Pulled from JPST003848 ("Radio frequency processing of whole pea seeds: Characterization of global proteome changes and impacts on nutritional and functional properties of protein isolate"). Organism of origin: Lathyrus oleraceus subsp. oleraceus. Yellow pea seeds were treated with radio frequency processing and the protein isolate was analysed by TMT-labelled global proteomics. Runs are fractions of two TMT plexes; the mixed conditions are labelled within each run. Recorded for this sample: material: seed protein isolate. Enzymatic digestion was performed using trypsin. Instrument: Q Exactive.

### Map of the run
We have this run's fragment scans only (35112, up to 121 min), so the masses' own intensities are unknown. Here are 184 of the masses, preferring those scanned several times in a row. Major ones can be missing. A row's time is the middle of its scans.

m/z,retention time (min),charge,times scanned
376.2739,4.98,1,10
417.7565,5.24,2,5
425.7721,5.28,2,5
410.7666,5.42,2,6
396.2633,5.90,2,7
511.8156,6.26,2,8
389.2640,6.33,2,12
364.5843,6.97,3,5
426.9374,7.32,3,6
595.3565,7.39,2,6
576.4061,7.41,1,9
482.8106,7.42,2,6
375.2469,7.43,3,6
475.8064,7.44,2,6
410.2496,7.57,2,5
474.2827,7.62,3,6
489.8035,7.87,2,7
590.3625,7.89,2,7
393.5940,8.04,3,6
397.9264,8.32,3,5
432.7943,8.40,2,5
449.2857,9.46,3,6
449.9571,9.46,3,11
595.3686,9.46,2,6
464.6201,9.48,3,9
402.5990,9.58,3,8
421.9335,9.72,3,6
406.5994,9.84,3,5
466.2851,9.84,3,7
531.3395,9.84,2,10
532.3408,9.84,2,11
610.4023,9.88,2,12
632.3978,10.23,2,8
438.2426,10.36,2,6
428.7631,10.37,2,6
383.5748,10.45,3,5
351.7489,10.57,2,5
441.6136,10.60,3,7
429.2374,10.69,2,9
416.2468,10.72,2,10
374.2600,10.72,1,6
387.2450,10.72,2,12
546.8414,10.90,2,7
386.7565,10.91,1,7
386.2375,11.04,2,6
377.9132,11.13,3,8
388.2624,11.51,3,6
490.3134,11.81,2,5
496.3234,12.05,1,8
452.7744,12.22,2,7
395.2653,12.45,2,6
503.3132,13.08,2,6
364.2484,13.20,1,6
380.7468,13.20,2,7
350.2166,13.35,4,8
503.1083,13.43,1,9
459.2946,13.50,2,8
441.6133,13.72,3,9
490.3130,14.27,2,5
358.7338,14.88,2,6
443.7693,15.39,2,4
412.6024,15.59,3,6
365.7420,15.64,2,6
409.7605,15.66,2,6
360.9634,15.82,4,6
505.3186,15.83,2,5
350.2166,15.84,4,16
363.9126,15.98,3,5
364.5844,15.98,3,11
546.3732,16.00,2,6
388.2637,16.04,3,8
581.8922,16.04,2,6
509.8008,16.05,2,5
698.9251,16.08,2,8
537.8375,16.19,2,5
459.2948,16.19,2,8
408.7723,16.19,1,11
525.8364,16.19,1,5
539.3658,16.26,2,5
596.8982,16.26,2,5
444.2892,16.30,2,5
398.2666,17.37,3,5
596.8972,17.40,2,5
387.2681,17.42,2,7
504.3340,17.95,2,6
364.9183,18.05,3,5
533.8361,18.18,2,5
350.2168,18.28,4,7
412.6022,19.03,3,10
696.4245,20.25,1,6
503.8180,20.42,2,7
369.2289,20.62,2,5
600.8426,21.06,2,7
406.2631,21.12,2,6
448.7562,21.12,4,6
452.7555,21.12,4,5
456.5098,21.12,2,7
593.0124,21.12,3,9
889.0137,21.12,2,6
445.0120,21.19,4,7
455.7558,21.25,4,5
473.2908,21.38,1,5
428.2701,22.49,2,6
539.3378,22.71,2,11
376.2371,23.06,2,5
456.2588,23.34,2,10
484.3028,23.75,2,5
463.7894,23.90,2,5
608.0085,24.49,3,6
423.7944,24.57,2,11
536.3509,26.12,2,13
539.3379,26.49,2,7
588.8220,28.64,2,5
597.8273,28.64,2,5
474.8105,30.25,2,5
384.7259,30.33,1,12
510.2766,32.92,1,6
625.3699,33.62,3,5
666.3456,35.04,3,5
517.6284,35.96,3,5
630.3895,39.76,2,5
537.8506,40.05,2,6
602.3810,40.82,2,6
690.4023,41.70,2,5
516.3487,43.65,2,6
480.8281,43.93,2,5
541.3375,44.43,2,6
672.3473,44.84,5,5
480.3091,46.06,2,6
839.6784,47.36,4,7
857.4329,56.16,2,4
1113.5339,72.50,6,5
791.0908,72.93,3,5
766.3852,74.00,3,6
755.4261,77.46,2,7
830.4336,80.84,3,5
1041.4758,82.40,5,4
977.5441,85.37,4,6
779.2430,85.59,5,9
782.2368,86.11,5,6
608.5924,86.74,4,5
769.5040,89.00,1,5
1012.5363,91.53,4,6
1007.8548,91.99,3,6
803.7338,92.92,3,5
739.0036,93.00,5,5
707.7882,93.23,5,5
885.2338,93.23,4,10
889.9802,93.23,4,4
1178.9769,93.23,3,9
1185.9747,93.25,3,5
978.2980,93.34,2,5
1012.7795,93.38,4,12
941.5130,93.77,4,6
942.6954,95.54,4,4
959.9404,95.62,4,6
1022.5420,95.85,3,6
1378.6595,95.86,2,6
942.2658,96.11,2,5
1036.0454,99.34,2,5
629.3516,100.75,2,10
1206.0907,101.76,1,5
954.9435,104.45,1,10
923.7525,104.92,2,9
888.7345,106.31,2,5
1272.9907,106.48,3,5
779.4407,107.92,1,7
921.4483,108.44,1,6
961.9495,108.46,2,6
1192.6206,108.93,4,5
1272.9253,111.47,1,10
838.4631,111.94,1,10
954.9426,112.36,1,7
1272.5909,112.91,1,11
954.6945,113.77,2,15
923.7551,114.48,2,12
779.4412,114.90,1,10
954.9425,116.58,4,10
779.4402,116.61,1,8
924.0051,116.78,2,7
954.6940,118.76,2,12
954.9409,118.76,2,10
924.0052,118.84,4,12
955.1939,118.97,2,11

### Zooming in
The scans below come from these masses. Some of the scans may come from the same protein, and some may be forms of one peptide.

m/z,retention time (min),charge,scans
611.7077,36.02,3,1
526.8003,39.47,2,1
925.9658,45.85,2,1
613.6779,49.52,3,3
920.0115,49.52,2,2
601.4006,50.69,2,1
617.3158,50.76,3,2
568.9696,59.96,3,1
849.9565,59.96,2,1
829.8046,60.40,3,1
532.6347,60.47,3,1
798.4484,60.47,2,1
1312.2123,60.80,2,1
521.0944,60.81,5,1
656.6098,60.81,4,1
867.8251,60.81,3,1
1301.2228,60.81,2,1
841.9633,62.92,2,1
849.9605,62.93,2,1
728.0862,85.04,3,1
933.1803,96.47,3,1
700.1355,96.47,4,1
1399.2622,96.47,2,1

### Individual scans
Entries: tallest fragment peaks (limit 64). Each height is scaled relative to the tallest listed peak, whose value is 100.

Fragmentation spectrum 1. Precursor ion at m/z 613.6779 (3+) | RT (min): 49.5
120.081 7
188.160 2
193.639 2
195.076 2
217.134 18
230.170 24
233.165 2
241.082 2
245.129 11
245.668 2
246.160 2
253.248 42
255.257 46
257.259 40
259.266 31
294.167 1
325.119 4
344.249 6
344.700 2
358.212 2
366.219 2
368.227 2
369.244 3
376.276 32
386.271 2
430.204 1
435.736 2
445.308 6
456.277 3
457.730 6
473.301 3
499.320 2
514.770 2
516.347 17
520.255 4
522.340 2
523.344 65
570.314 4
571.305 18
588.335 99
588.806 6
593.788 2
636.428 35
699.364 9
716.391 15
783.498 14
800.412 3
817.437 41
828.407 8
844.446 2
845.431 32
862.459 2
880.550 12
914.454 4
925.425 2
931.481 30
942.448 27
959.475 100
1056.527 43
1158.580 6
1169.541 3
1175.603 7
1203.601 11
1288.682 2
Peptide call: [+229.1629]-RSDQENPFIFK[+229.1629]
Conf.: very high
Lower-ranked matches: none
Protein: a variant or close relative of Vicilin 47k (vc-2, D3VNE0)
Assigned peaks:
* 120.08 = Imm-F
* 193.64 = b1 2+
* 217.13 = internal PF-CO
* 230.17 = whole tag
* 245.13 = internal PF
* 358.21 = internal PFI
* 376.28 = y1
* 386.27 = b1
* 445.31 = a2
* 456.28 = b2-NH3
* 473.30 = b2
* 520.26 = b7-NH3 2+
* 523.34 = y2
* 570.31 = b3-H2O
* 571.31 = b3-NH3
* 588.34 = b3
* 593.79 = b8-NH3 2+
* 636.43 = y3
* 699.36 = b4-NH3
* 716.39 = b4
* 783.50 = y4
* 817.44 = a5
* 828.41 = b5-NH3
* 845.43 = b5
* 880.55 = y5
* 931.48 = a6
* 942.45 = b6-NH3
* 959.48 = b6
* 1056.53 = b7
* 1175.60 = a8
* 1203.60 = b8

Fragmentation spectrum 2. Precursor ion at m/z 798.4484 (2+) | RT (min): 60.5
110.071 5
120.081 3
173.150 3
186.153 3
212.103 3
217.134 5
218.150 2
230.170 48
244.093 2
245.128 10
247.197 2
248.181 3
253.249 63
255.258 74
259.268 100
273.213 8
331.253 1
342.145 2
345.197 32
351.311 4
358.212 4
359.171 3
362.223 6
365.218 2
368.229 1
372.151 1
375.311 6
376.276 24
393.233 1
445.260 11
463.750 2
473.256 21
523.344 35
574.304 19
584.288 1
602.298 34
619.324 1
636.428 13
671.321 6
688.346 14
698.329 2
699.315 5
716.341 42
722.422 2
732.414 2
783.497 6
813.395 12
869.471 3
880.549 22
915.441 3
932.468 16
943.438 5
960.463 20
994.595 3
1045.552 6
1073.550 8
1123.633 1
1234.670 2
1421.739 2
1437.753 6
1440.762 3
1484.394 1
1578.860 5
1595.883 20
Relative to scan 1, the neutral mass is about 243.13 Da lighter. Recurring here: scan 1's y1, y2, y3, y4 and y5. Moved by the same mass: scan 1's b3 to 345.20 (b1 here), b4 to 473.26 (b2 here), b5 to 602.30 (b3 here), b6 to 716.34 (b4 here), b7 to 813.40 (b5 here).
Peptide call: [+229.1629]-DQENPFIFK[+229.1629]
Conf.: very high
Lower-ranked matches: none
Protein: a variant or close relative of Vicilin 47k (vc-2, D3VNE0)
Assigned peaks:
* 120.08 = Imm-F
* 212.10 = internal NP
* 217.13 = internal PF-CO
* 230.17 = whole tag
* 244.09 = internal EN
* 245.13 = internal PF
* 345.20 = b1
* 358.21 = internal PFI
* 359.17 = internal NPF
* 372.15 = internal QEN
* 376.28 = y1
* 445.26 = a2
* 473.26 = b2
* 523.34 = y2
* 574.30 = a3
* 584.29 = b3-H2O
* 602.30 = b3
* 636.43 = y3
* 688.35 = a4
* 698.33 = b4-H2O
* 699.32 = b4-NH3
* 716.34 = b4
* 783.50 = y4
* 813.40 = b5
* 880.55 = y5
* 932.47 = a6
* 943.44 = b6-NH3
* 960.46 = b6
* 994.60 = y6
* 1045.55 = a7
* 1073.55 = b7
* 1123.63 = y7
* 1234.67 = y8-NH3
* 1595.88 = prec

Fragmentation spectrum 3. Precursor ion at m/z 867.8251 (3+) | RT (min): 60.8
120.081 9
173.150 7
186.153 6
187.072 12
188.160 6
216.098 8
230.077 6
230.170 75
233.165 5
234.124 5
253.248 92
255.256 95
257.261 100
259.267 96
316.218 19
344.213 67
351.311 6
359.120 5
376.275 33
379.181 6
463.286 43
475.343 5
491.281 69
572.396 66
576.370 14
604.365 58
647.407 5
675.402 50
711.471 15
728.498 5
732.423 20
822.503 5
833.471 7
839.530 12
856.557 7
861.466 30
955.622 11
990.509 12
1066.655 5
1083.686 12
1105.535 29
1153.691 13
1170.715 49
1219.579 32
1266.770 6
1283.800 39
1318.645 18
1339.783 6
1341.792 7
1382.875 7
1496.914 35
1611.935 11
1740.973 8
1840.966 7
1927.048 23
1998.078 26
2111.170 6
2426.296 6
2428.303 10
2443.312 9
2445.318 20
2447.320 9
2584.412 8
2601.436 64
Peptide call: [+229.1629]-NFLAGEEDNVISQVQRPVK[+229.1629]
Conf.: high
Lower-ranked matches: none
Protein: a variant or close relative of Vicilin 47k (vc-2, D3VNE0)
Assigned peaks:
* 120.08 = Imm-F
* 187.07 = internal GE
* 216.10 = internal SQ
* 230.08 = internal DN
* 230.17 = whole tag
* 316.22 = a1
* 344.21 = b1
* 359.12 = internal EDN
* 376.28 = y1
* 463.29 = a2
* 475.34 = y2
* 491.28 = b2
* 572.40 = y3
* 576.37 = a3
* 604.37 = b3
* 647.41 = a4
* 675.40 = b4
* 711.47 = y4-NH3
* 728.50 = y4
* 732.42 = b5
* 833.47 = a6
* 839.53 = y5-NH3
* 856.56 = y5
* 861.47 = b6
* 955.62 = y6
* 990.51 = b7
* 1066.66 = y7-NH3
* 1083.69 = y7
* 1105.54 = b8
* 1153.69 = y8-NH3
* 1170.72 = y8
* 1219.58 = b9
* 1266.77 = y9-NH3
* 1283.80 = y9
* 1318.65 = b10
* 1382.88 = y10
* 1496.91 = y11
* 1611.94 = y12
* 1740.97 = y13
* 1927.05 = y15
* 1998.08 = y16
* 2111.17 = y17
* 2601.44 = prec

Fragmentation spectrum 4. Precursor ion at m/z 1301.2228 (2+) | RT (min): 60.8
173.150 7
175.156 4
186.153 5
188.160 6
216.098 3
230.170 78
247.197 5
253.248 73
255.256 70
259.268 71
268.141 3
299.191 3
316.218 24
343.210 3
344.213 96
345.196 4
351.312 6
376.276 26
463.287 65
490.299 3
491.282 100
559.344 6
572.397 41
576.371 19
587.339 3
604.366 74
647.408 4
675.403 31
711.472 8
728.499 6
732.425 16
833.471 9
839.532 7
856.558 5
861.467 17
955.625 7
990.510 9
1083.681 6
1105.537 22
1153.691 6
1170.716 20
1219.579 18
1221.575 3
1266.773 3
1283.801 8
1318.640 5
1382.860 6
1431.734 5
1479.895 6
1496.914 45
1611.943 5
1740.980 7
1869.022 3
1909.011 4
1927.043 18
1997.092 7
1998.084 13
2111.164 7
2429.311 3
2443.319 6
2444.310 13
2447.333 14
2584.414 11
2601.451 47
Same neutral mass as scan 3, in a different charge state and at about the same time. The peaks in common include scan 3's y9, y10, y11, y12, y13, y15, y16 and y17.
Peptide call: [+229.1629]-NFLAGEEDNVISQVQRPVK[+229.1629]
Conf.: very high
Lower-ranked matches: none
Protein: a variant or close relative of Vicilin 47k (vc-2, D3VNE0)
Assigned peaks:
* 216.10 = internal SQ
* 230.17 = whole tag
* 316.22 = a1
* 344.21 = b1
* 376.28 = y1
* 463.29 = a2
* 491.28 = b2
* 572.40 = y3
* 576.37 = a3
* 587.34 = b3-NH3
* 604.37 = b3
* 647.41 = a4
* 675.40 = b4
* 711.47 = y4-NH3
* 728.50 = y4
* 732.43 = b5
* 833.47 = a6
* 839.53 = y5-NH3
* 856.56 = y5
* 861.47 = b6
* 955.63 = y6
* 990.51 = b7
* 1083.68 = y7
* 1105.54 = b8
* 1153.69 = y8-NH3
* 1170.72 = y8
* 1219.58 = b9
* 1266.77 = y9-NH3
* 1283.80 = y9
* 1318.64 = b10
* 1382.86 = y10
* 1431.73 = b11
* 1479.90 = y11-NH3
* 1496.91 = y11
* 1611.94 = y12
* 1740.98 = y13
* 1927.04 = y15
* 1998.08 = y16
* 2111.16 = y17
* 2601.45 = prec

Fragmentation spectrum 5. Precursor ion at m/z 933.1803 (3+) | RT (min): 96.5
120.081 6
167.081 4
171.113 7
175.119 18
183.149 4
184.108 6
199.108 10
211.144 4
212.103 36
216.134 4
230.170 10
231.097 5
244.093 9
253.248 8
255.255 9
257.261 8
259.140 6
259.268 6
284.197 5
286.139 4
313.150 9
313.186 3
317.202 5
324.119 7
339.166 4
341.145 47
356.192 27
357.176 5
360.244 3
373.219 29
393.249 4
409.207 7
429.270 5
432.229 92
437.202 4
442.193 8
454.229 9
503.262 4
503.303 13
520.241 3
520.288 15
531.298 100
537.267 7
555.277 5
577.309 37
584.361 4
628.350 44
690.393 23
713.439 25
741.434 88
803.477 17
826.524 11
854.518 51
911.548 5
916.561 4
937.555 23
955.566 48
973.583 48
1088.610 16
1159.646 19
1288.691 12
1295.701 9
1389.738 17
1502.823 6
Peptide call: [+229.1629]-SDVPIITPNELTEADGLLLGFPTR
Conf.: very high
Lower-ranked matches: none
Protein: NAD(P)H dehydrogenase (quinone) (KIW84_072770, A0A9D4VPG2)
Assigned peaks:
* 120.08 = Imm-F
* 171.11 = internal GL
* 175.12 = y1
* 183.15 = internal PI-CO
* 184.11 = internal PN-CO
* 199.11 = internal TP
* 211.14 = internal PI
* 212.10 = internal PN
* 230.17 = whole tag
* 231.10 = internal TE
* 244.09 = internal NE
* 259.14 = y2-NH3
* 284.20 = internal GLL
* 286.14 = internal DGL
* 313.15 = internal TPN
* 317.20 = b1
* 339.17 = internal NEL-H2O
* 341.15 = internal PNE
* 356.19 = y3-NH3
* 357.18 = internal NEL
* 373.22 = y3
* 432.23 = b2
* 442.19 = internal TPNE
* 454.23 = internal PNEL
* 503.26 = y4-NH3
* 503.30 = a3
* 520.29 = y4
* 531.30 = b3
* 555.28 = internal PNELT
* 577.31 = y5
* 628.35 = b4
* 690.39 = y6
* 713.44 = a5
* 741.43 = b5
* 803.48 = y7
* 826.52 = a6
* 854.52 = b6
* 916.56 = y8
* 937.56 = b7-H2O
* 955.57 = b7
* 973.58 = y9
* 1088.61 = y10
* 1159.65 = y11
* 1288.69 = y12
* 1295.70 = b10
* 1389.74 = y13
* 1502.82 = y14

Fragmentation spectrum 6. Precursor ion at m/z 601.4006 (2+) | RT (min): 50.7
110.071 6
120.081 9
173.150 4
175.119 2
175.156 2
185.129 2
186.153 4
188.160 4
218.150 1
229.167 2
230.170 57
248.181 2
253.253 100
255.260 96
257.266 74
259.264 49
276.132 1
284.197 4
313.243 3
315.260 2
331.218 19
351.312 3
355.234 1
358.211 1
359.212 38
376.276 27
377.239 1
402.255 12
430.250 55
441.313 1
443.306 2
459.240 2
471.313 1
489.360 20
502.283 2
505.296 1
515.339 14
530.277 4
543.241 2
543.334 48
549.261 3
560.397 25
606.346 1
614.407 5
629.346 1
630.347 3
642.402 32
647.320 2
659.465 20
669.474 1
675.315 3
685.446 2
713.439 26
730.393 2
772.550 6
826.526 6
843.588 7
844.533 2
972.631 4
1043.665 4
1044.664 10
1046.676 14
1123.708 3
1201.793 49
Peptide call: [+229.1629]-EAIVALK[+229.1629]
Conf.: very high
Lower-ranked matches: none
Protein: H15 domain-containing protein (KIW84_032098, A0A9D5AW65)
Assigned peaks:
* 230.17 = whole tag
* 284.20 = internal AIV
* 331.22 = a1
* 355.23 = internal AIVA
* 359.21 = b1
* 376.28 = y1
* 402.26 = a2
* 430.25 = b2
* 489.36 = y2
* 515.34 = a3
* 543.33 = b3
* 560.40 = y3
* 614.41 = a4
* 642.40 = b4
* 659.47 = y4
* 685.45 = a5
* 713.44 = b5
* 772.55 = y5
* 826.53 = b6
* 843.59 = y6
* 1201.79 = prec

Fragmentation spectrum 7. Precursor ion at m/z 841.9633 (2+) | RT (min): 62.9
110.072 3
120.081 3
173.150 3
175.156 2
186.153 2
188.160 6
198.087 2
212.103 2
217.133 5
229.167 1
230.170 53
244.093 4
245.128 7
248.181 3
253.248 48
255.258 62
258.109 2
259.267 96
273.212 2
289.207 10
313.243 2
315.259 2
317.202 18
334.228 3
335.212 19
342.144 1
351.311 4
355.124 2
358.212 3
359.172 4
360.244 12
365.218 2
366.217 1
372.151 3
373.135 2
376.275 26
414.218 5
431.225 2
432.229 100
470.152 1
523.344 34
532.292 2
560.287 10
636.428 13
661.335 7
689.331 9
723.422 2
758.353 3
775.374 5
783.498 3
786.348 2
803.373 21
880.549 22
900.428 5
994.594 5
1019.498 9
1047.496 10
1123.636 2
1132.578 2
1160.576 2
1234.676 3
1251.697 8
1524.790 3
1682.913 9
Against scan 2, the neutral mass is about 87.03 Da heavier. Recurring here: scan 2's y1, y2, y3, y4, y5, y6 and y7. Shifted by that mass: that scan's b1 to 432.23 (b2 here), b2 to 560.29 (b3 here), b3 to 689.33 (b4 here), b4 to 803.37 (b5 here), b5 to 900.43 (b6 here).
Peptide call: [+229.1629]-SDQENPFIFK[+229.1629]
Conf.: very high
Lower-ranked matches: none
Protein: a variant or close relative of Vicilin 47k (vc-2, D3VNE0)
Assigned peaks:
* 120.08 = Imm-F
* 212.10 = internal NP
* 217.13 = internal PF-CO
* 230.17 = whole tag
* 244.09 = internal DQ
* 245.13 = internal PF
* 258.11 = internal QE
* 289.21 = a1
* 317.20 = b1
* 355.12 = internal DQE-H2O
* 358.21 = internal PFI
* 359.17 = internal NPF
* 372.15 = internal QEN
* 373.14 = internal DQE
* 376.28 = y1
* 414.22 = b2-H2O
* 432.23 = b2
* 523.34 = y2
* 532.29 = a3
* 560.29 = b3
* 636.43 = y3
* 661.34 = a4
* 689.33 = b4
* 775.37 = a5
* 783.50 = y4
* 786.35 = b5-NH3
* 803.37 = b5
* 880.55 = y5
* 900.43 = b6
* 994.59 = y6
* 1019.50 = a7
* 1047.50 = b7
* 1123.64 = y7
* 1132.58 = a8
* 1160.58 = b8
* 1234.68 = y8-NH3
* 1251.70 = y8
* 1682.91 = prec

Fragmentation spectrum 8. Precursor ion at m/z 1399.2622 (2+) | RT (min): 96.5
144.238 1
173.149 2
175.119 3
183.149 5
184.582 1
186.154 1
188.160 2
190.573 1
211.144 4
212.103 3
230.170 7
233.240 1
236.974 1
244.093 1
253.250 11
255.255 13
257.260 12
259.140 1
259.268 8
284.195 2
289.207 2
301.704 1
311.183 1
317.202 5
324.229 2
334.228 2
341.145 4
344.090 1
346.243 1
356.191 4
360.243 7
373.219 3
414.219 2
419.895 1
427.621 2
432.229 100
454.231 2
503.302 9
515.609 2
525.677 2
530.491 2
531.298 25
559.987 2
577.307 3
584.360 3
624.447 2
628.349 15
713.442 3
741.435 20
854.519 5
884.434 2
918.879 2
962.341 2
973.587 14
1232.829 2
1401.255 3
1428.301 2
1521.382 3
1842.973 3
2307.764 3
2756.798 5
Same neutral mass as scan 5, at another charge and at about the same time. The peaks in common include scan 5's b3, b4, b5, b6, y1, y3, y5 and y9.
Peptide call: [+229.1629]-SDVPIITPNELTEADGLLLGFPTR
Conf.: high
Lower-ranked matches: none
Protein: NAD(P)H dehydrogenase (quinone) (KIW84_072770, A0A9D4VPG2)
Assigned peaks:
* 175.12 = y1
* 183.15 = internal PI-CO
* 211.14 = internal PI
* 212.10 = internal PN
* 230.17 = whole tag
* 244.09 = internal NE
* 259.14 = y2-NH3
* 284.20 = internal GLL
* 289.21 = a1
* 317.20 = b1
* 324.23 = internal PII
* 341.15 = internal PNE
* 356.19 = y3-NH3
* 373.22 = y3
* 414.22 = b2-H2O
* 432.23 = b2
* 454.23 = internal PNEL
* 503.30 = a3
* 531.30 = b3
* 577.31 = y5
* 628.35 = b4
* 713.44 = a5
* 741.44 = b5
* 854.52 = b6
* 973.59 = y9
* 1842.97 = y17

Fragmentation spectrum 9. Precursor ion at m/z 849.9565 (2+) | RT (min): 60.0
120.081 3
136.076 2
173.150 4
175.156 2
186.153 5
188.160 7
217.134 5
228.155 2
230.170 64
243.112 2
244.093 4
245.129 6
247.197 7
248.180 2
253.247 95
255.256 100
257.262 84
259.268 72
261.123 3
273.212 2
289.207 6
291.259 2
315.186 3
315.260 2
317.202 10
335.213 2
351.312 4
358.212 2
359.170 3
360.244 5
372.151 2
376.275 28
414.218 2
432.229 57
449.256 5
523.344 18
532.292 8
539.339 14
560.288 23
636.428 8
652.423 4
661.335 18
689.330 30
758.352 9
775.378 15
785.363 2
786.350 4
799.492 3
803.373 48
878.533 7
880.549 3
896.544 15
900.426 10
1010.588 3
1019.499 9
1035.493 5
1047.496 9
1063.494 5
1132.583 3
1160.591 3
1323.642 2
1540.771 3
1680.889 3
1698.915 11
Peptide call: no confident match

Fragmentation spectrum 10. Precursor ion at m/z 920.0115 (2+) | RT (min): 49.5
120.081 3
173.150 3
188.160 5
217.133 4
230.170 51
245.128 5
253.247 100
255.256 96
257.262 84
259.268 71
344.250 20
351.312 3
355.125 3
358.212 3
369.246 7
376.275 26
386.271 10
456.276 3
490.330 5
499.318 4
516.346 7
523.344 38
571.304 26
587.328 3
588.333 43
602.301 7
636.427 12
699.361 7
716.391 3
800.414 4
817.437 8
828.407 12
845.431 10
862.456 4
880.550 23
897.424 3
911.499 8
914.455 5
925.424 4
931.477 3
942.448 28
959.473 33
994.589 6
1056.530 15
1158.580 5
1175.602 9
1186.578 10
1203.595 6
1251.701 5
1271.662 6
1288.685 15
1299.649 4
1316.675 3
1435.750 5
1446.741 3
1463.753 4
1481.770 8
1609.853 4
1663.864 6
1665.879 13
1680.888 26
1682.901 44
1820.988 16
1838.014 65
The same neutral mass as scan 1, in a different charge state and at about the same time. The peaks in common include scan 1's b5, b6, b7, b8, y1, y2, y3 and y5.
Peptide call: [+229.1629]-RSDQENPFIFK[+229.1629]
Conf.: very high
Lower-ranked matches: none
Protein: a variant or close relative of Vicilin 47k (vc-2, D3VNE0)
Assigned peaks:
* 120.08 = Imm-F
* 230.17 = whole tag
* 358.21 = internal PFI
* 376.28 = y1
* 386.27 = b1
* 456.28 = b2-NH3
* 523.34 = y2
* 571.30 = b3-NH3
* 588.33 = b3
* 602.30 = b8 2+
* 636.43 = y3
* 699.36 = b4-NH3
* 716.39 = b4
* 817.44 = a5
* 828.41 = b5-NH3
* 845.43 = b5
* 880.55 = y5
* 911.50 = prec-NH3 2+
* 931.48 = a6
* 942.45 = b6-NH3
* 959.47 = b6
* 994.59 = y6
* 1056.53 = b7
* 1175.60 = a8
* 1186.58 = b8-NH3
* 1203.60 = b8
* 1251.70 = y8
* 1288.69 = a9
* 1299.65 = b9-NH3
* 1316.68 = b9
* 1435.75 = y10-H2O
* 1463.75 = b10

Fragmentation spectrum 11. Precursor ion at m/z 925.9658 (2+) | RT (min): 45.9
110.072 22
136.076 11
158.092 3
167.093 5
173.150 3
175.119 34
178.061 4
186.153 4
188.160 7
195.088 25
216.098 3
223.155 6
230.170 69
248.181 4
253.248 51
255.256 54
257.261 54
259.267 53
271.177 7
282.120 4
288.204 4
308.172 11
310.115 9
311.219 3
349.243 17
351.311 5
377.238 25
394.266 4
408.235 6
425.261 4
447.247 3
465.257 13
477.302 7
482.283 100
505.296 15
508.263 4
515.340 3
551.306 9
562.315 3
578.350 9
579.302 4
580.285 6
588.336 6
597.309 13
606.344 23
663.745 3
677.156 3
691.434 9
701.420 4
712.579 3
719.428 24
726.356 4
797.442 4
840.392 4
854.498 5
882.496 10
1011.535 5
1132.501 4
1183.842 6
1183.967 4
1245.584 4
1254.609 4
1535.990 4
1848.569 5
Peptide call: [+229.1629]-FQTLYENEN[+0.9840]GHIR
Conf.: very high
Lower-ranked matches: none
Protein: a variant or close relative of Vicilin 47k (vc-2, D3VNE0)
Assigned peaks:
* 110.07 = Imm-H
* 136.08 = Imm-Y
* 158.09 = y1-NH3
* 167.09 = internal GH-CO
* 175.12 = y1
* 195.09 = internal GH
* 230.17 = whole tag
* 271.18 = y2-NH3
* 288.20 = y2
* 308.17 = internal GHI
* 310.12 = internal N[+0.9840]GH
* 349.24 = a1
* 377.24 = b1
* 408.24 = y3-NH3
* 425.26 = y3
* 465.26 = y4-NH3
* 477.30 = a2
* 482.28 = y4
* 505.30 = b2
* 578.35 = a3
* 580.29 = y5-NH3
* 588.34 = b3-H2O
* 597.31 = y5
* 606.34 = b3
* 691.43 = a4
* 701.42 = b4-H2O
* 719.43 = b4
* 726.36 = y6
* 840.39 = y7
* 854.50 = a5
* 882.50 = b5
* 1011.54 = b6
* 1132.50 = y9
* 1245.58 = y10
* 1254.61 = b8

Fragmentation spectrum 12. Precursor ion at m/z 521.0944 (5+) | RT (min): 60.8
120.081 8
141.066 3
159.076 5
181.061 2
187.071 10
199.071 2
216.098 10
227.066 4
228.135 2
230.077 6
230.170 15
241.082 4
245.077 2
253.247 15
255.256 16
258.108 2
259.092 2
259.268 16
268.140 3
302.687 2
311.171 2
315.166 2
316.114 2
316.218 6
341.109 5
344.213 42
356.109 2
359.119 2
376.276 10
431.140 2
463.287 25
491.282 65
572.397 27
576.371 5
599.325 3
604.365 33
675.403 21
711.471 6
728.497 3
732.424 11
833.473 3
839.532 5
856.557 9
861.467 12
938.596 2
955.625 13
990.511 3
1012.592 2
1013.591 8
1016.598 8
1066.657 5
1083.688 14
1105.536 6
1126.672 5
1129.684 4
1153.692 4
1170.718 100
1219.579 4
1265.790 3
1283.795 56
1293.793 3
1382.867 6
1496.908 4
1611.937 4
Same neutral mass as scan 4, at another charge and at about the same time. Shared peaks include that scan's y5, y6, y7, y8, y9, y10, y11 and y12.
Peptide call: [+229.1629]-NFLAGEEDNVISQVQRPVK[+229.1629]
Conf.: very high
Lower-ranked matches: none
Protein: a variant or close relative of Vicilin 47k (vc-2, D3VNE0)
Assigned peaks:
* 120.08 = Imm-F
* 159.08 = internal GE-CO
* 187.07 = internal GE
* 216.10 = internal SQ
* 227.07 = internal ED-H2O
* 228.14 = internal QV
* 230.08 = internal DN
* 230.17 = whole tag
* 241.08 = internal EE-H2O
* 245.08 = internal ED
* 258.11 = internal AGE
* 259.09 = internal EE
* 315.17 = internal SQV
* 316.11 = internal GEE
* 316.22 = a1
* 341.11 = internal EDN-H2O
* 344.21 = b1
* 359.12 = internal EDN
* 376.28 = y1
* 431.14 = internal GEED
* 463.29 = a2
* 491.28 = b2
* 572.40 = y3
* 576.37 = a3
* 604.37 = b3
* 675.40 = b4
* 711.47 = y4-NH3
* 728.50 = y4
* 732.42 = b5
* 833.47 = a6
* 839.53 = y5-NH3
* 856.56 = y5
* 861.47 = b6
* 938.60 = y6-NH3
* 955.63 = y6
* 990.51 = b7
* 1066.66 = y7-NH3
* 1083.69 = y7
* 1105.54 = b8
* 1153.69 = y8-NH3
* 1170.72 = y8
* 1219.58 = b9
* 1265.79 = y9-H2O
* 1283.80 = y9
* 1382.87 = y10
* 1496.91 = y11
* 1611.94 = y12

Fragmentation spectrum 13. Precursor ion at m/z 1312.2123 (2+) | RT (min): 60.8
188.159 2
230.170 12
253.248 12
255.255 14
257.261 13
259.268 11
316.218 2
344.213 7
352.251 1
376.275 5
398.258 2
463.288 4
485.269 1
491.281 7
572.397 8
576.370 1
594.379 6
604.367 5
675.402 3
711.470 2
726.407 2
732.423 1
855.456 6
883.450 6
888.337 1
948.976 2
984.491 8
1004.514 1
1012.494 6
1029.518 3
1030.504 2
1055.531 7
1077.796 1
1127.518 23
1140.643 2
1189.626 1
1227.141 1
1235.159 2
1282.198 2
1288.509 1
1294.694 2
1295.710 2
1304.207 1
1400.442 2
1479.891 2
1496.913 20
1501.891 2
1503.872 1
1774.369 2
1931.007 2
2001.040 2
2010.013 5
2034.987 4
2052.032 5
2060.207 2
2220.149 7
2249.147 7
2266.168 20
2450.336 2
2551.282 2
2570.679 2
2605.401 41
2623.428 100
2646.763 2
Relative to scan 3, this peptide measures about 21.96 Da heavier. Recurring here: scan 3's b1, b2, b3, b4, b5, y1, y3 and y11.
Peptide call: [+229.1629]-NFLAGEEDNVISQVQRPVK[+229.1629] and a sodium ion in place of a proton (+21.982 Da), position not fixed by the fragments
Conf.: high
Lower-ranked matches: none
Protein: a variant or close relative of Vicilin 47k (vc-2, D3VNE0)
Assigned peaks:
* 230.17 = whole tag
* 316.22 = a1
* 344.21 = b1
* 376.28 = y1
* 463.29 = a2
* 491.28 = b2
* 572.40 = y3
* 576.37 = a3
* 604.37 = b3
* 675.40 = b4
* 711.47 = y4-NH3
* 732.42 = b5
* 855.46 = a6
* 883.45 = b6
* 984.49 = a7
* 1012.49 = b7
* 1127.52 = b8
* 1479.89 = y11-NH3
* 1496.91 = y11
* 1931.01 = y15-H2O
* 2052.03 = b16
* 2623.43 = prec

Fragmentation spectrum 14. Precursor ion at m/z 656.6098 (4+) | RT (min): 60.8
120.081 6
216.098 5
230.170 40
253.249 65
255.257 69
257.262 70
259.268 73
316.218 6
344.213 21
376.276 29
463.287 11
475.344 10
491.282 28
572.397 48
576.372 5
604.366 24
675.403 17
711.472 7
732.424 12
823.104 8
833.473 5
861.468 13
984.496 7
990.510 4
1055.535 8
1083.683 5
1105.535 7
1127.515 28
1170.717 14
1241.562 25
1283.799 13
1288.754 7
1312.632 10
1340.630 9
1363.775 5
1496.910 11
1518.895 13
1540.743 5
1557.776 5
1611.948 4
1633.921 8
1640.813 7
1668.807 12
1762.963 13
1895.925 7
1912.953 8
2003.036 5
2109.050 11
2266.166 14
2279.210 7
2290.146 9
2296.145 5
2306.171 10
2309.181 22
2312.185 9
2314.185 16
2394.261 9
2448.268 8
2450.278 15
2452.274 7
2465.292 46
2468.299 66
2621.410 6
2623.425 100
Same neutral mass as scan 13, at another charge and at about the same time. A modification may sit on another residue here, which would move the fragments between the two sites. The peaks in common include that scan's b2, b3, b4, b5, b8, y1, y3 and y11.
Peptide call: [+229.1629]-NFLAGEEDNVISQVQRPVK[+229.1629] plus a sodium ion in place of a proton (+21.982 Da), site not determined
Conf.: high
Lower-ranked matches: none
Protein: a variant or close relative of Vicilin 47k (vc-2, D3VNE0)
Assigned peaks:
* 120.08 = Imm-F
* 230.17 = whole tag
* 316.22 = a1
* 344.21 = b1
* 376.28 = y1
* 463.29 = a2
* 475.34 = y2
* 491.28 = b2
* 572.40 = y3
* 576.37 = a3
* 604.37 = b3
* 675.40 = b4
* 711.47 = y4-NH3
* 732.42 = b5
* 833.47 = a6
* 861.47 = b6
* 990.51 = b7
* 1083.68 = y7
* 1127.52 = b8
* 1170.72 = y8
* 1241.56 = b9
* 1283.80 = y9
* 1312.63 = a10
* 1340.63 = b10
* 1496.91 = y11
* 1540.74 = b12
* 1633.92 = y12
* 1640.81 = a13
* 1668.81 = b13
* 1762.96 = y13
* 1895.93 = b15
* 2003.04 = y16-NH3
* 2623.43 = prec

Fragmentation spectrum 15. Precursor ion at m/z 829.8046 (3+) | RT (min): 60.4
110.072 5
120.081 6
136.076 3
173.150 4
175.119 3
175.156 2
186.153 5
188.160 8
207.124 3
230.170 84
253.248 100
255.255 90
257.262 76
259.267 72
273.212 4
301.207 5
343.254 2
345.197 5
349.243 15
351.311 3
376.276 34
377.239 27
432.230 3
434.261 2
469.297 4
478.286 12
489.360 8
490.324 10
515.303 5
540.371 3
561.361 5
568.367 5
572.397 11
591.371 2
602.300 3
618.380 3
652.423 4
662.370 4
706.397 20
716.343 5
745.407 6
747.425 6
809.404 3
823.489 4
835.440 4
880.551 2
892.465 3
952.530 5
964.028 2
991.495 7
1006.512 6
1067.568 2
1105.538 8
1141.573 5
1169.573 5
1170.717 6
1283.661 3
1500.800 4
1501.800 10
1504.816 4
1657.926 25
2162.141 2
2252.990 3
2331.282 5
Compared with scan 4, this peptide measures about 114.04 Da lighter. Recurring here: scan 4's y1, y3 and y8. Shifted by that mass: scan 4's b2 to 377.24 (b1 here), b3 to 490.32 (b2 here), b4 to 561.36 (b3 here), b5 to 618.38 (b4 here), b6 to 747.43 (b5 here).
Peptide call: [+229.1629]-FLAGEEDNVISQVQRPVK[+229.1629]
Conf.: very high
Lower-ranked matches: none
Protein: a variant or close relative of Vicilin 47k (vc-2, D3VNE0)
Assigned peaks:
* 120.08 = Imm-F
* 230.17 = whole tag
* 349.24 = a1
* 376.28 = y1
* 377.24 = b1
* 490.32 = b2
* 561.36 = b3
* 572.40 = y3
* 618.38 = b4
* 747.43 = b5
* 964.03 = y15 2+
* 991.50 = b7
* 1105.54 = b8
* 1170.72 = y8

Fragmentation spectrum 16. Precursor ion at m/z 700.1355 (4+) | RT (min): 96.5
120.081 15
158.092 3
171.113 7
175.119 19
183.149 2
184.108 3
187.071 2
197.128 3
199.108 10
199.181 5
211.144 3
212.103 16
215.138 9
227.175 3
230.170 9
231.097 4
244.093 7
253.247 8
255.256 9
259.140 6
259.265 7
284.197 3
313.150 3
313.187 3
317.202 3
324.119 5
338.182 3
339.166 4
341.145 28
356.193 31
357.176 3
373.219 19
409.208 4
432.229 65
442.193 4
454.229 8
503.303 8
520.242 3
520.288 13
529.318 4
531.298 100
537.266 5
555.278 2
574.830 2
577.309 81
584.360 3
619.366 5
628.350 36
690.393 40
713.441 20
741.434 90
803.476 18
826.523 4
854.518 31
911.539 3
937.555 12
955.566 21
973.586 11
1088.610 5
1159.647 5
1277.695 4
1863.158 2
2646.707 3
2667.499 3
The same neutral mass as scan 8, at another charge and at about the same time. Recurring here: that scan's b3, b4, b5, b6, y1, y3, y5 and y9.
Peptide call: [+229.1629]-SDVPIITPNELTEADGLLLGFPTR
Conf.: very high
Lower-ranked matches: none
Protein: NAD(P)H dehydrogenase (quinone) (KIW84_072770, A0A9D4VPG2)
Assigned peaks:
* 120.08 = Imm-F
* 158.09 = y1-NH3
* 171.11 = internal GL
* 175.12 = y1
* 183.15 = internal PI-CO
* 184.11 = internal PN-CO
* 187.07 = internal AD
* 197.13 = internal VP
* 199.11 = internal TP
* 199.18 = internal II-CO
* 211.14 = internal PI
* 212.10 = internal PN
* 215.14 = internal IT
* 227.18 = internal II
* 230.17 = whole tag
* 231.10 = internal TE
* 244.09 = internal NE
* 259.14 = y2-NH3
* 284.20 = internal GLL
* 313.15 = internal TPN
* 317.20 = b1
* 339.17 = internal NEL-H2O
* 341.15 = internal PNE
* 356.19 = y3-NH3
* 357.18 = internal NEL
* 373.22 = y3
* 432.23 = b2
* 442.19 = internal TPNE
* 454.23 = internal PNEL
* 503.30 = a3
* 520.29 = y4
* 531.30 = b3
* 555.28 = internal PNELT
* 577.31 = y5
* 628.35 = b4
* 690.39 = y6
* 713.44 = a5
* 741.43 = b5
* 803.48 = y7
* 826.52 = a6
* 854.52 = b6
* 937.56 = b7-H2O
* 955.57 = b7
* 973.59 = y9
* 1088.61 = y10
* 1159.65 = y11
* 1277.70 = b10-H2O

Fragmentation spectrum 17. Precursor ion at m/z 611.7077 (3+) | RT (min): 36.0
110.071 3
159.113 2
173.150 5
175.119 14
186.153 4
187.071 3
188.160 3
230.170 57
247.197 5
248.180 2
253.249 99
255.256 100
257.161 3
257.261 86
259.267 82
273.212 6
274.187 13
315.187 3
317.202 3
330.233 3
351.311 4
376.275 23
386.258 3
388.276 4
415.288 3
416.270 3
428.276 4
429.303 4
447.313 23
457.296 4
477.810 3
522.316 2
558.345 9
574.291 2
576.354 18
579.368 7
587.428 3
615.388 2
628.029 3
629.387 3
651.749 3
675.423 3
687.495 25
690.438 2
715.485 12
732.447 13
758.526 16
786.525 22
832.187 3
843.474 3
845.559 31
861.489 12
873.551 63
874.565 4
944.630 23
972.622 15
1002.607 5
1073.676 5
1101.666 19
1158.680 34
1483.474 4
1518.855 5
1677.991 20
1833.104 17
Peptide call: [+229.1629]-K[+229.1629]GAASVEGVEAK[+229.1629]
Conf.: very high
Lower-ranked matches: none
Protein: NAD(P)H dehydrogenase (quinone) (KIW84_072770, A0A9D4VPG2)
Assigned peaks:
* 230.17 = whole tag
* 376.28 = y1
* 428.28 = b5-H2O 2+
* 429.30 = y2-H2O
* 447.31 = y2
* 477.81 = b6-H2O 2+
* 558.35 = y3-H2O
* 576.35 = y3
* 587.43 = b1
* 629.39 = b9 2+
* 675.42 = y4
* 687.50 = a3
* 715.49 = b3
* 732.45 = y5
* 758.53 = a4
* 786.53 = b4
* 843.47 = y6-H2O
* 845.56 = a5
* 861.49 = y6
* 873.55 = b5
* 944.63 = a6
* 972.62 = b6
* 1073.68 = a7
* 1101.67 = b7
* 1158.68 = b8
* 1833.10 = prec

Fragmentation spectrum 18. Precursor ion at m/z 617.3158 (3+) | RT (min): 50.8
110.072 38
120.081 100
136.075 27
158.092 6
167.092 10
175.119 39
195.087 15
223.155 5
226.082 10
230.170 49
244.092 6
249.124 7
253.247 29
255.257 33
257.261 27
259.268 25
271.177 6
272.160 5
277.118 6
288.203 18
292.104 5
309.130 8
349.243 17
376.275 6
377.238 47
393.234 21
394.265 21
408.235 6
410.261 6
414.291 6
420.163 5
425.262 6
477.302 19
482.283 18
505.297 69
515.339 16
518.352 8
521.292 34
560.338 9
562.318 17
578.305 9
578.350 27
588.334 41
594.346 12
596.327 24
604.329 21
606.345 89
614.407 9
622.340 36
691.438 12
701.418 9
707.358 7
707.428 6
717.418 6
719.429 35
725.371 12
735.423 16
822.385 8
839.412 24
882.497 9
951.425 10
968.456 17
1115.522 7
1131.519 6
Against scan 11, this peptide measures about 0.99 Da lighter. Recurring here: scan 11's b2, b3, b4, b5, y1, y2, y3 and y4. Shifted by that mass: that scan's y5 to 596.33, y6 to 725.37, y7 to 839.41, y9 to 1131.52.
Peptide call: [+229.1629]-FQTLYENENGHIR
Conf.: very high
Lower-ranked matches: none
Protein: a variant or close relative of Vicilin 47k (vc-2, D3VNE0)
Assigned peaks:
* 110.07 = Imm-H
* 120.08 = Imm-F
* 136.08 = Imm-Y
* 158.09 = y1-NH3
* 167.09 = internal GH-CO
* 175.12 = y1
* 195.09 = internal GH
* 226.08 = internal EN-H2O
* 230.17 = whole tag
* 244.09 = internal EN
* 271.18 = y2-NH3
* 288.20 = y2
* 309.13 = internal NGH
* 349.24 = a1
* 377.24 = b1
* 408.24 = y3-NH3
* 425.26 = y3
* 477.30 = a2
* 482.28 = y4
* 505.30 = b2
* 578.35 = a3
* 588.33 = b3-H2O
* 596.33 = y5
* 606.35 = b3
* 691.44 = a4
* 701.42 = b4-H2O
* 707.36 = y6-H2O
* 719.43 = b4
* 725.37 = y6
* 822.39 = y7-NH3
* 839.41 = y7
* 882.50 = b5
* 951.43 = y8-NH3
* 968.46 = y8
* 1131.52 = y9

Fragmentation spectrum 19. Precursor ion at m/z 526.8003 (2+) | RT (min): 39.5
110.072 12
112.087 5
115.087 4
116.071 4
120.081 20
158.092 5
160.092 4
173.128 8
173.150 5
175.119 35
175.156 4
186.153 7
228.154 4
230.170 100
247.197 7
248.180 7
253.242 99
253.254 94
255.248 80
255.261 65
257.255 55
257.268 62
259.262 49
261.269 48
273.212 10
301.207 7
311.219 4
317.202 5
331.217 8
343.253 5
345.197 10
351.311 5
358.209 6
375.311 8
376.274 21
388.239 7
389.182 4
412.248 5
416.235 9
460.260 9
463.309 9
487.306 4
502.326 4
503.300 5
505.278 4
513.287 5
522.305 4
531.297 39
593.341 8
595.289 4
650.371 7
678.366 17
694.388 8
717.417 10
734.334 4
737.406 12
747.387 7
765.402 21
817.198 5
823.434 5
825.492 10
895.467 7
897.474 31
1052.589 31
Peptide call: [+229.1629]-ETAFSIR
Conf.: very high
Lower-ranked matches: none
Protein: 60S ribosomal protein L17B (KIW84_071968, A0A9D4ZWK1)
Assigned peaks:
* 112.09 = Imm-R-NH3
* 120.08 = Imm-F
* 158.09 = y1-NH3
* 175.12 = y1
* 230.17 = whole tag
* 331.22 = a1
* 358.21 = y3-NH3
* 460.26 = b2
* 503.30 = a3
* 505.28 = y4-NH3
* 513.29 = b3-H2O
* 522.31 = y4
* 531.30 = b3
* 593.34 = y5
* 650.37 = a4
* 678.37 = b4
* 694.39 = y6
* 737.41 = a5
* 747.39 = b5-H2O
* 765.40 = b5
* 1052.59 = prec

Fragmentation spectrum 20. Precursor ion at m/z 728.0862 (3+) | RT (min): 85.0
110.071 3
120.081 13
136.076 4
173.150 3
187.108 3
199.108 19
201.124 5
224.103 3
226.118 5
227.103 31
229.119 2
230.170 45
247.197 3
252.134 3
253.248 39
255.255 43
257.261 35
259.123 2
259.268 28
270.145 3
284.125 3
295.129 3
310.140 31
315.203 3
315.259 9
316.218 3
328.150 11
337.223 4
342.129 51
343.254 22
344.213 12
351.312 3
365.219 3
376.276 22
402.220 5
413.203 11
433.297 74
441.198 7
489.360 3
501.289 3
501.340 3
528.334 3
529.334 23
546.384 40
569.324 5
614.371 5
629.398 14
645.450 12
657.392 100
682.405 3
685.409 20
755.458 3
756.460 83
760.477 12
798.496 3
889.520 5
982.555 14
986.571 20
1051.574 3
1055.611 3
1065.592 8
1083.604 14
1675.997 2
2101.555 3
Peptide call: [+229.1629]-LWQVPETLPEDVLGK[+229.1629]
Conf.: very high
Lower-ranked matches: none
Protein: NAD(P)H dehydrogenase (quinone) (KIW84_072770, A0A9D4VPG2)
Assigned peaks:
* 199.11 = internal PE-CO
* 227.10 = internal PE
* 230.17 = whole tag
* 310.14 = internal PET-H2O
* 315.26 = a1
* 328.15 = internal PET
* 342.13 = internal PED
* 343.25 = b1
* 376.28 = y1
* 433.30 = y2
* 441.20 = internal PEDV
* 501.34 = a2
* 529.33 = b2
* 546.38 = y3
* 629.40 = a3
* 645.45 = y4
* 657.39 = b3
* 756.46 = b4
* 760.48 = y5
* 889.52 = y6
* 982.56 = b6
* 986.57 = y7
* 1055.61 = a7
* 1065.59 = b7-H2O
* 1083.60 = b7

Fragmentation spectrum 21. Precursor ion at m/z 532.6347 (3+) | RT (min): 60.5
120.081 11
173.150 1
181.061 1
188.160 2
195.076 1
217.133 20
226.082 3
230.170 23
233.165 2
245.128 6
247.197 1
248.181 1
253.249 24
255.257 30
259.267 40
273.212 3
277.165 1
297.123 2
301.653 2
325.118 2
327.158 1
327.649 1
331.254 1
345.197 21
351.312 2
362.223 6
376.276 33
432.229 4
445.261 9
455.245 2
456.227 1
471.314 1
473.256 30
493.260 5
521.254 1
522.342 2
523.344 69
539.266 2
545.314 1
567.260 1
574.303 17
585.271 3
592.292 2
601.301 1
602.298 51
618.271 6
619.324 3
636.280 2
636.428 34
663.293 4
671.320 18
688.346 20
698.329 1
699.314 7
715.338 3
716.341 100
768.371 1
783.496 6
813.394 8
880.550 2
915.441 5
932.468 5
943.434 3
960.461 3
Same neutral mass as scan 2, at another charge and at about the same time. Recurring here: scan 2's b4, b5, b6, y1, y2, y3, y4 and y5.
Peptide call: [+229.1629]-DQENPFIFK[+229.1629]
Conf.: very high
Lower-ranked matches: none
Protein: a variant or close relative of Vicilin 47k (vc-2, D3VNE0)
Assigned peaks:
* 120.08 = Imm-F
* 217.13 = internal PF-CO
* 230.17 = whole tag
* 245.13 = internal PF
* 345.20 = b1
* 376.28 = y1
* 445.26 = a2
* 455.25 = b2-H2O
* 456.23 = b2-NH3
* 473.26 = b2
* 523.34 = y2
* 574.30 = a3
* 585.27 = b3-NH3
* 602.30 = b3
* 636.43 = y3
* 688.35 = a4
* 698.33 = b4-H2O
* 699.31 = b4-NH3
* 716.34 = b4
* 783.50 = y4
* 813.39 = b5
* 880.55 = y5
* 932.47 = a6
* 943.43 = b6-NH3
* 960.46 = b6

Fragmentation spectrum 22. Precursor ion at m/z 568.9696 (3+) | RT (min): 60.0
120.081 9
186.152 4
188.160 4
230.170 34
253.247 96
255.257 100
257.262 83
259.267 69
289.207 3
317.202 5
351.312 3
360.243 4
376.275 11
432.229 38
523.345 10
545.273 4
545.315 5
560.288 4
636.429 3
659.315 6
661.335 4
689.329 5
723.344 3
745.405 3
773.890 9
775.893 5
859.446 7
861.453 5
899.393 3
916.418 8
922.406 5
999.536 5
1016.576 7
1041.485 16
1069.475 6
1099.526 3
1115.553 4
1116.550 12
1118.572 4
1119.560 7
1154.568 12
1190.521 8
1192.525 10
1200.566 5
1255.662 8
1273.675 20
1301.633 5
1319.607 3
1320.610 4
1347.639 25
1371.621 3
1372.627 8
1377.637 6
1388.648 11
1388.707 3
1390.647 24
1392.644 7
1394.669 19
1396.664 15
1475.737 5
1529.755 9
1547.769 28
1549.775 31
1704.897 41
Peptide call: no reliable match

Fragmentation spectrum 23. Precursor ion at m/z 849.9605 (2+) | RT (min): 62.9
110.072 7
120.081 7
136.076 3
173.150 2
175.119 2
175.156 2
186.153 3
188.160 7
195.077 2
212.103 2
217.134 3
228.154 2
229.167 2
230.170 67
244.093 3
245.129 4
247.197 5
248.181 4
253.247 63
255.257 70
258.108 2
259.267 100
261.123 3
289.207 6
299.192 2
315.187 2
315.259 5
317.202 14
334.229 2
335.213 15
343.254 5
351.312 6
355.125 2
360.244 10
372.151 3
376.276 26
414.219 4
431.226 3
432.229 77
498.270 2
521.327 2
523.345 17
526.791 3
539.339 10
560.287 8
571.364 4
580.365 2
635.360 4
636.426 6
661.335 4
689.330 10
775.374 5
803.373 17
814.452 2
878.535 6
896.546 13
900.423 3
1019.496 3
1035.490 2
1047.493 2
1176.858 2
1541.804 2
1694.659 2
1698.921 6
Peptide call: [+229.1629]-SDQENP[+15.9949]FIFK[+229.1629]
Conf.: low
Lower-ranked matches: none
Protein: a variant or close relative of Vicilin 47k (vc-2, D3VNE0), if the peptide is right
Assigned peaks:
* 120.08 = Imm-F
* 230.17 = whole tag
* 289.21 = a1
* 317.20 = b1
* 372.15 = internal QEN
* 376.28 = y1
* 414.22 = b2-H2O
* 432.23 = b2
* 523.35 = y2
* 560.29 = b3
* 636.43 = y3
* 661.34 = a4
* 689.33 = b4
* 775.37 = a5
* 803.37 = b5
* 896.55 = y5

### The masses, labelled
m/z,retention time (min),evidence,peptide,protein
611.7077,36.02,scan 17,[+229.1629]-K[+229.1629]GAASVEGVEAK[+229.1629],NAD(P)H dehydrogenase (quinone) (A0A9D4VPG2)
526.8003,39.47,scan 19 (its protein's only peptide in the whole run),[+229.1629]-ETAFSIR,60S ribosomal protein L17B (A0A9D4ZWK1) (rests on one peptide)
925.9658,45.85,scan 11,[+229.1629]-FQTLYENEN[+0.9840]GHIR,a variant or close relative of vc-2
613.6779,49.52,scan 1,[+229.1629]-RSDQENPFIFK[+229.1629],a variant or close relative of vc-2
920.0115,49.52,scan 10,[+229.1629]-RSDQENPFIFK[+229.1629],a variant or close relative of vc-2
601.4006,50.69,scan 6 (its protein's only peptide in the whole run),[+229.1629]-EAIVALK[+229.1629],H15 domain-containing protein (A0A9D5AW65) (rests on one peptide)
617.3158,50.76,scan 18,[+229.1629]-FQTLYENENGHIR,a variant or close relative of vc-2
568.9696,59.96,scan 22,unlabelled,-
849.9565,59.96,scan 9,unlabelled,-
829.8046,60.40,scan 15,[+229.1629]-FLAGEEDNVISQVQRPVK[+229.1629],a variant or close relative of vc-2
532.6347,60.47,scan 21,[+229.1629]-DQENPFIFK[+229.1629],a variant or close relative of vc-2
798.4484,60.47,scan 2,[+229.1629]-DQENPFIFK[+229.1629],a variant or close relative of vc-2
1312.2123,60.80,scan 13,[+229.1629]-NFLAGEEDNVISQVQRPVK[+229.1629] with a sodium ion in place of a proton (+21.982 Da); the site is not settled,a variant or close relative of vc-2
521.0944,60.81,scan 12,[+229.1629]-NFLAGEEDNVISQVQRPVK[+229.1629],a variant or close relative of vc-2
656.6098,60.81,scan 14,"[+229.1629]-NFLAGEEDNVISQVQRPVK[+229.1629], carrying a sodium ion in place of a proton (+21.982 Da) at an undetermined site",a variant or close relative of vc-2
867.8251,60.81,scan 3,[+229.1629]-NFLAGEEDNVISQVQRPVK[+229.1629],a variant or close relative of vc-2
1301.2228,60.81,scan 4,[+229.1629]-NFLAGEEDNVISQVQRPVK[+229.1629],a variant or close relative of vc-2
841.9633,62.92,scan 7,[+229.1629]-SDQENPFIFK[+229.1629],a variant or close relative of vc-2
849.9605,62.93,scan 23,[+229.1629]-SDQENP[+15.9949]FIFK[+229.1629] (only a guess),"a variant or close relative of vc-2, if the peptide is right"
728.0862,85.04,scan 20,[+229.1629]-LWQVPETLPEDVLGK[+229.1629],NAD(P)H dehydrogenase (quinone) (A0A9D4VPG2)
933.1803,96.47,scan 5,[+229.1629]-SDVPIITPNELTEADGLLLGFPTR,NAD(P)H dehydrogenase (quinone) (A0A9D4VPG2)
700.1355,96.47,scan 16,[+229.1629]-SDVPIITPNELTEADGLLLGFPTR,NAD(P)H dehydrogenase (quinone) (A0A9D4VPG2)
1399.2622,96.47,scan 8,[+229.1629]-SDVPIITPNELTEADGLLLGFPTR,NAD(P)H dehydrogenase (quinone) (A0A9D4VPG2)

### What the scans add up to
- Scans 1, 2, 3, 4, 7, 10, 11, 12, 13, 14, 15, 18 and 21: 6 peptides of Vicilin 47k (vc-2, D3VNE0) or of its close relatives. Scan 23 may belong here too.
- Scans 5, 8, 16, 17 and 20: 3 peptides of NAD(P)H dehydrogenase (quinone) (KIW84_072770, A0A9D4VPG2). These scans cover residues 26-52 and 59-82 of its 204 residues.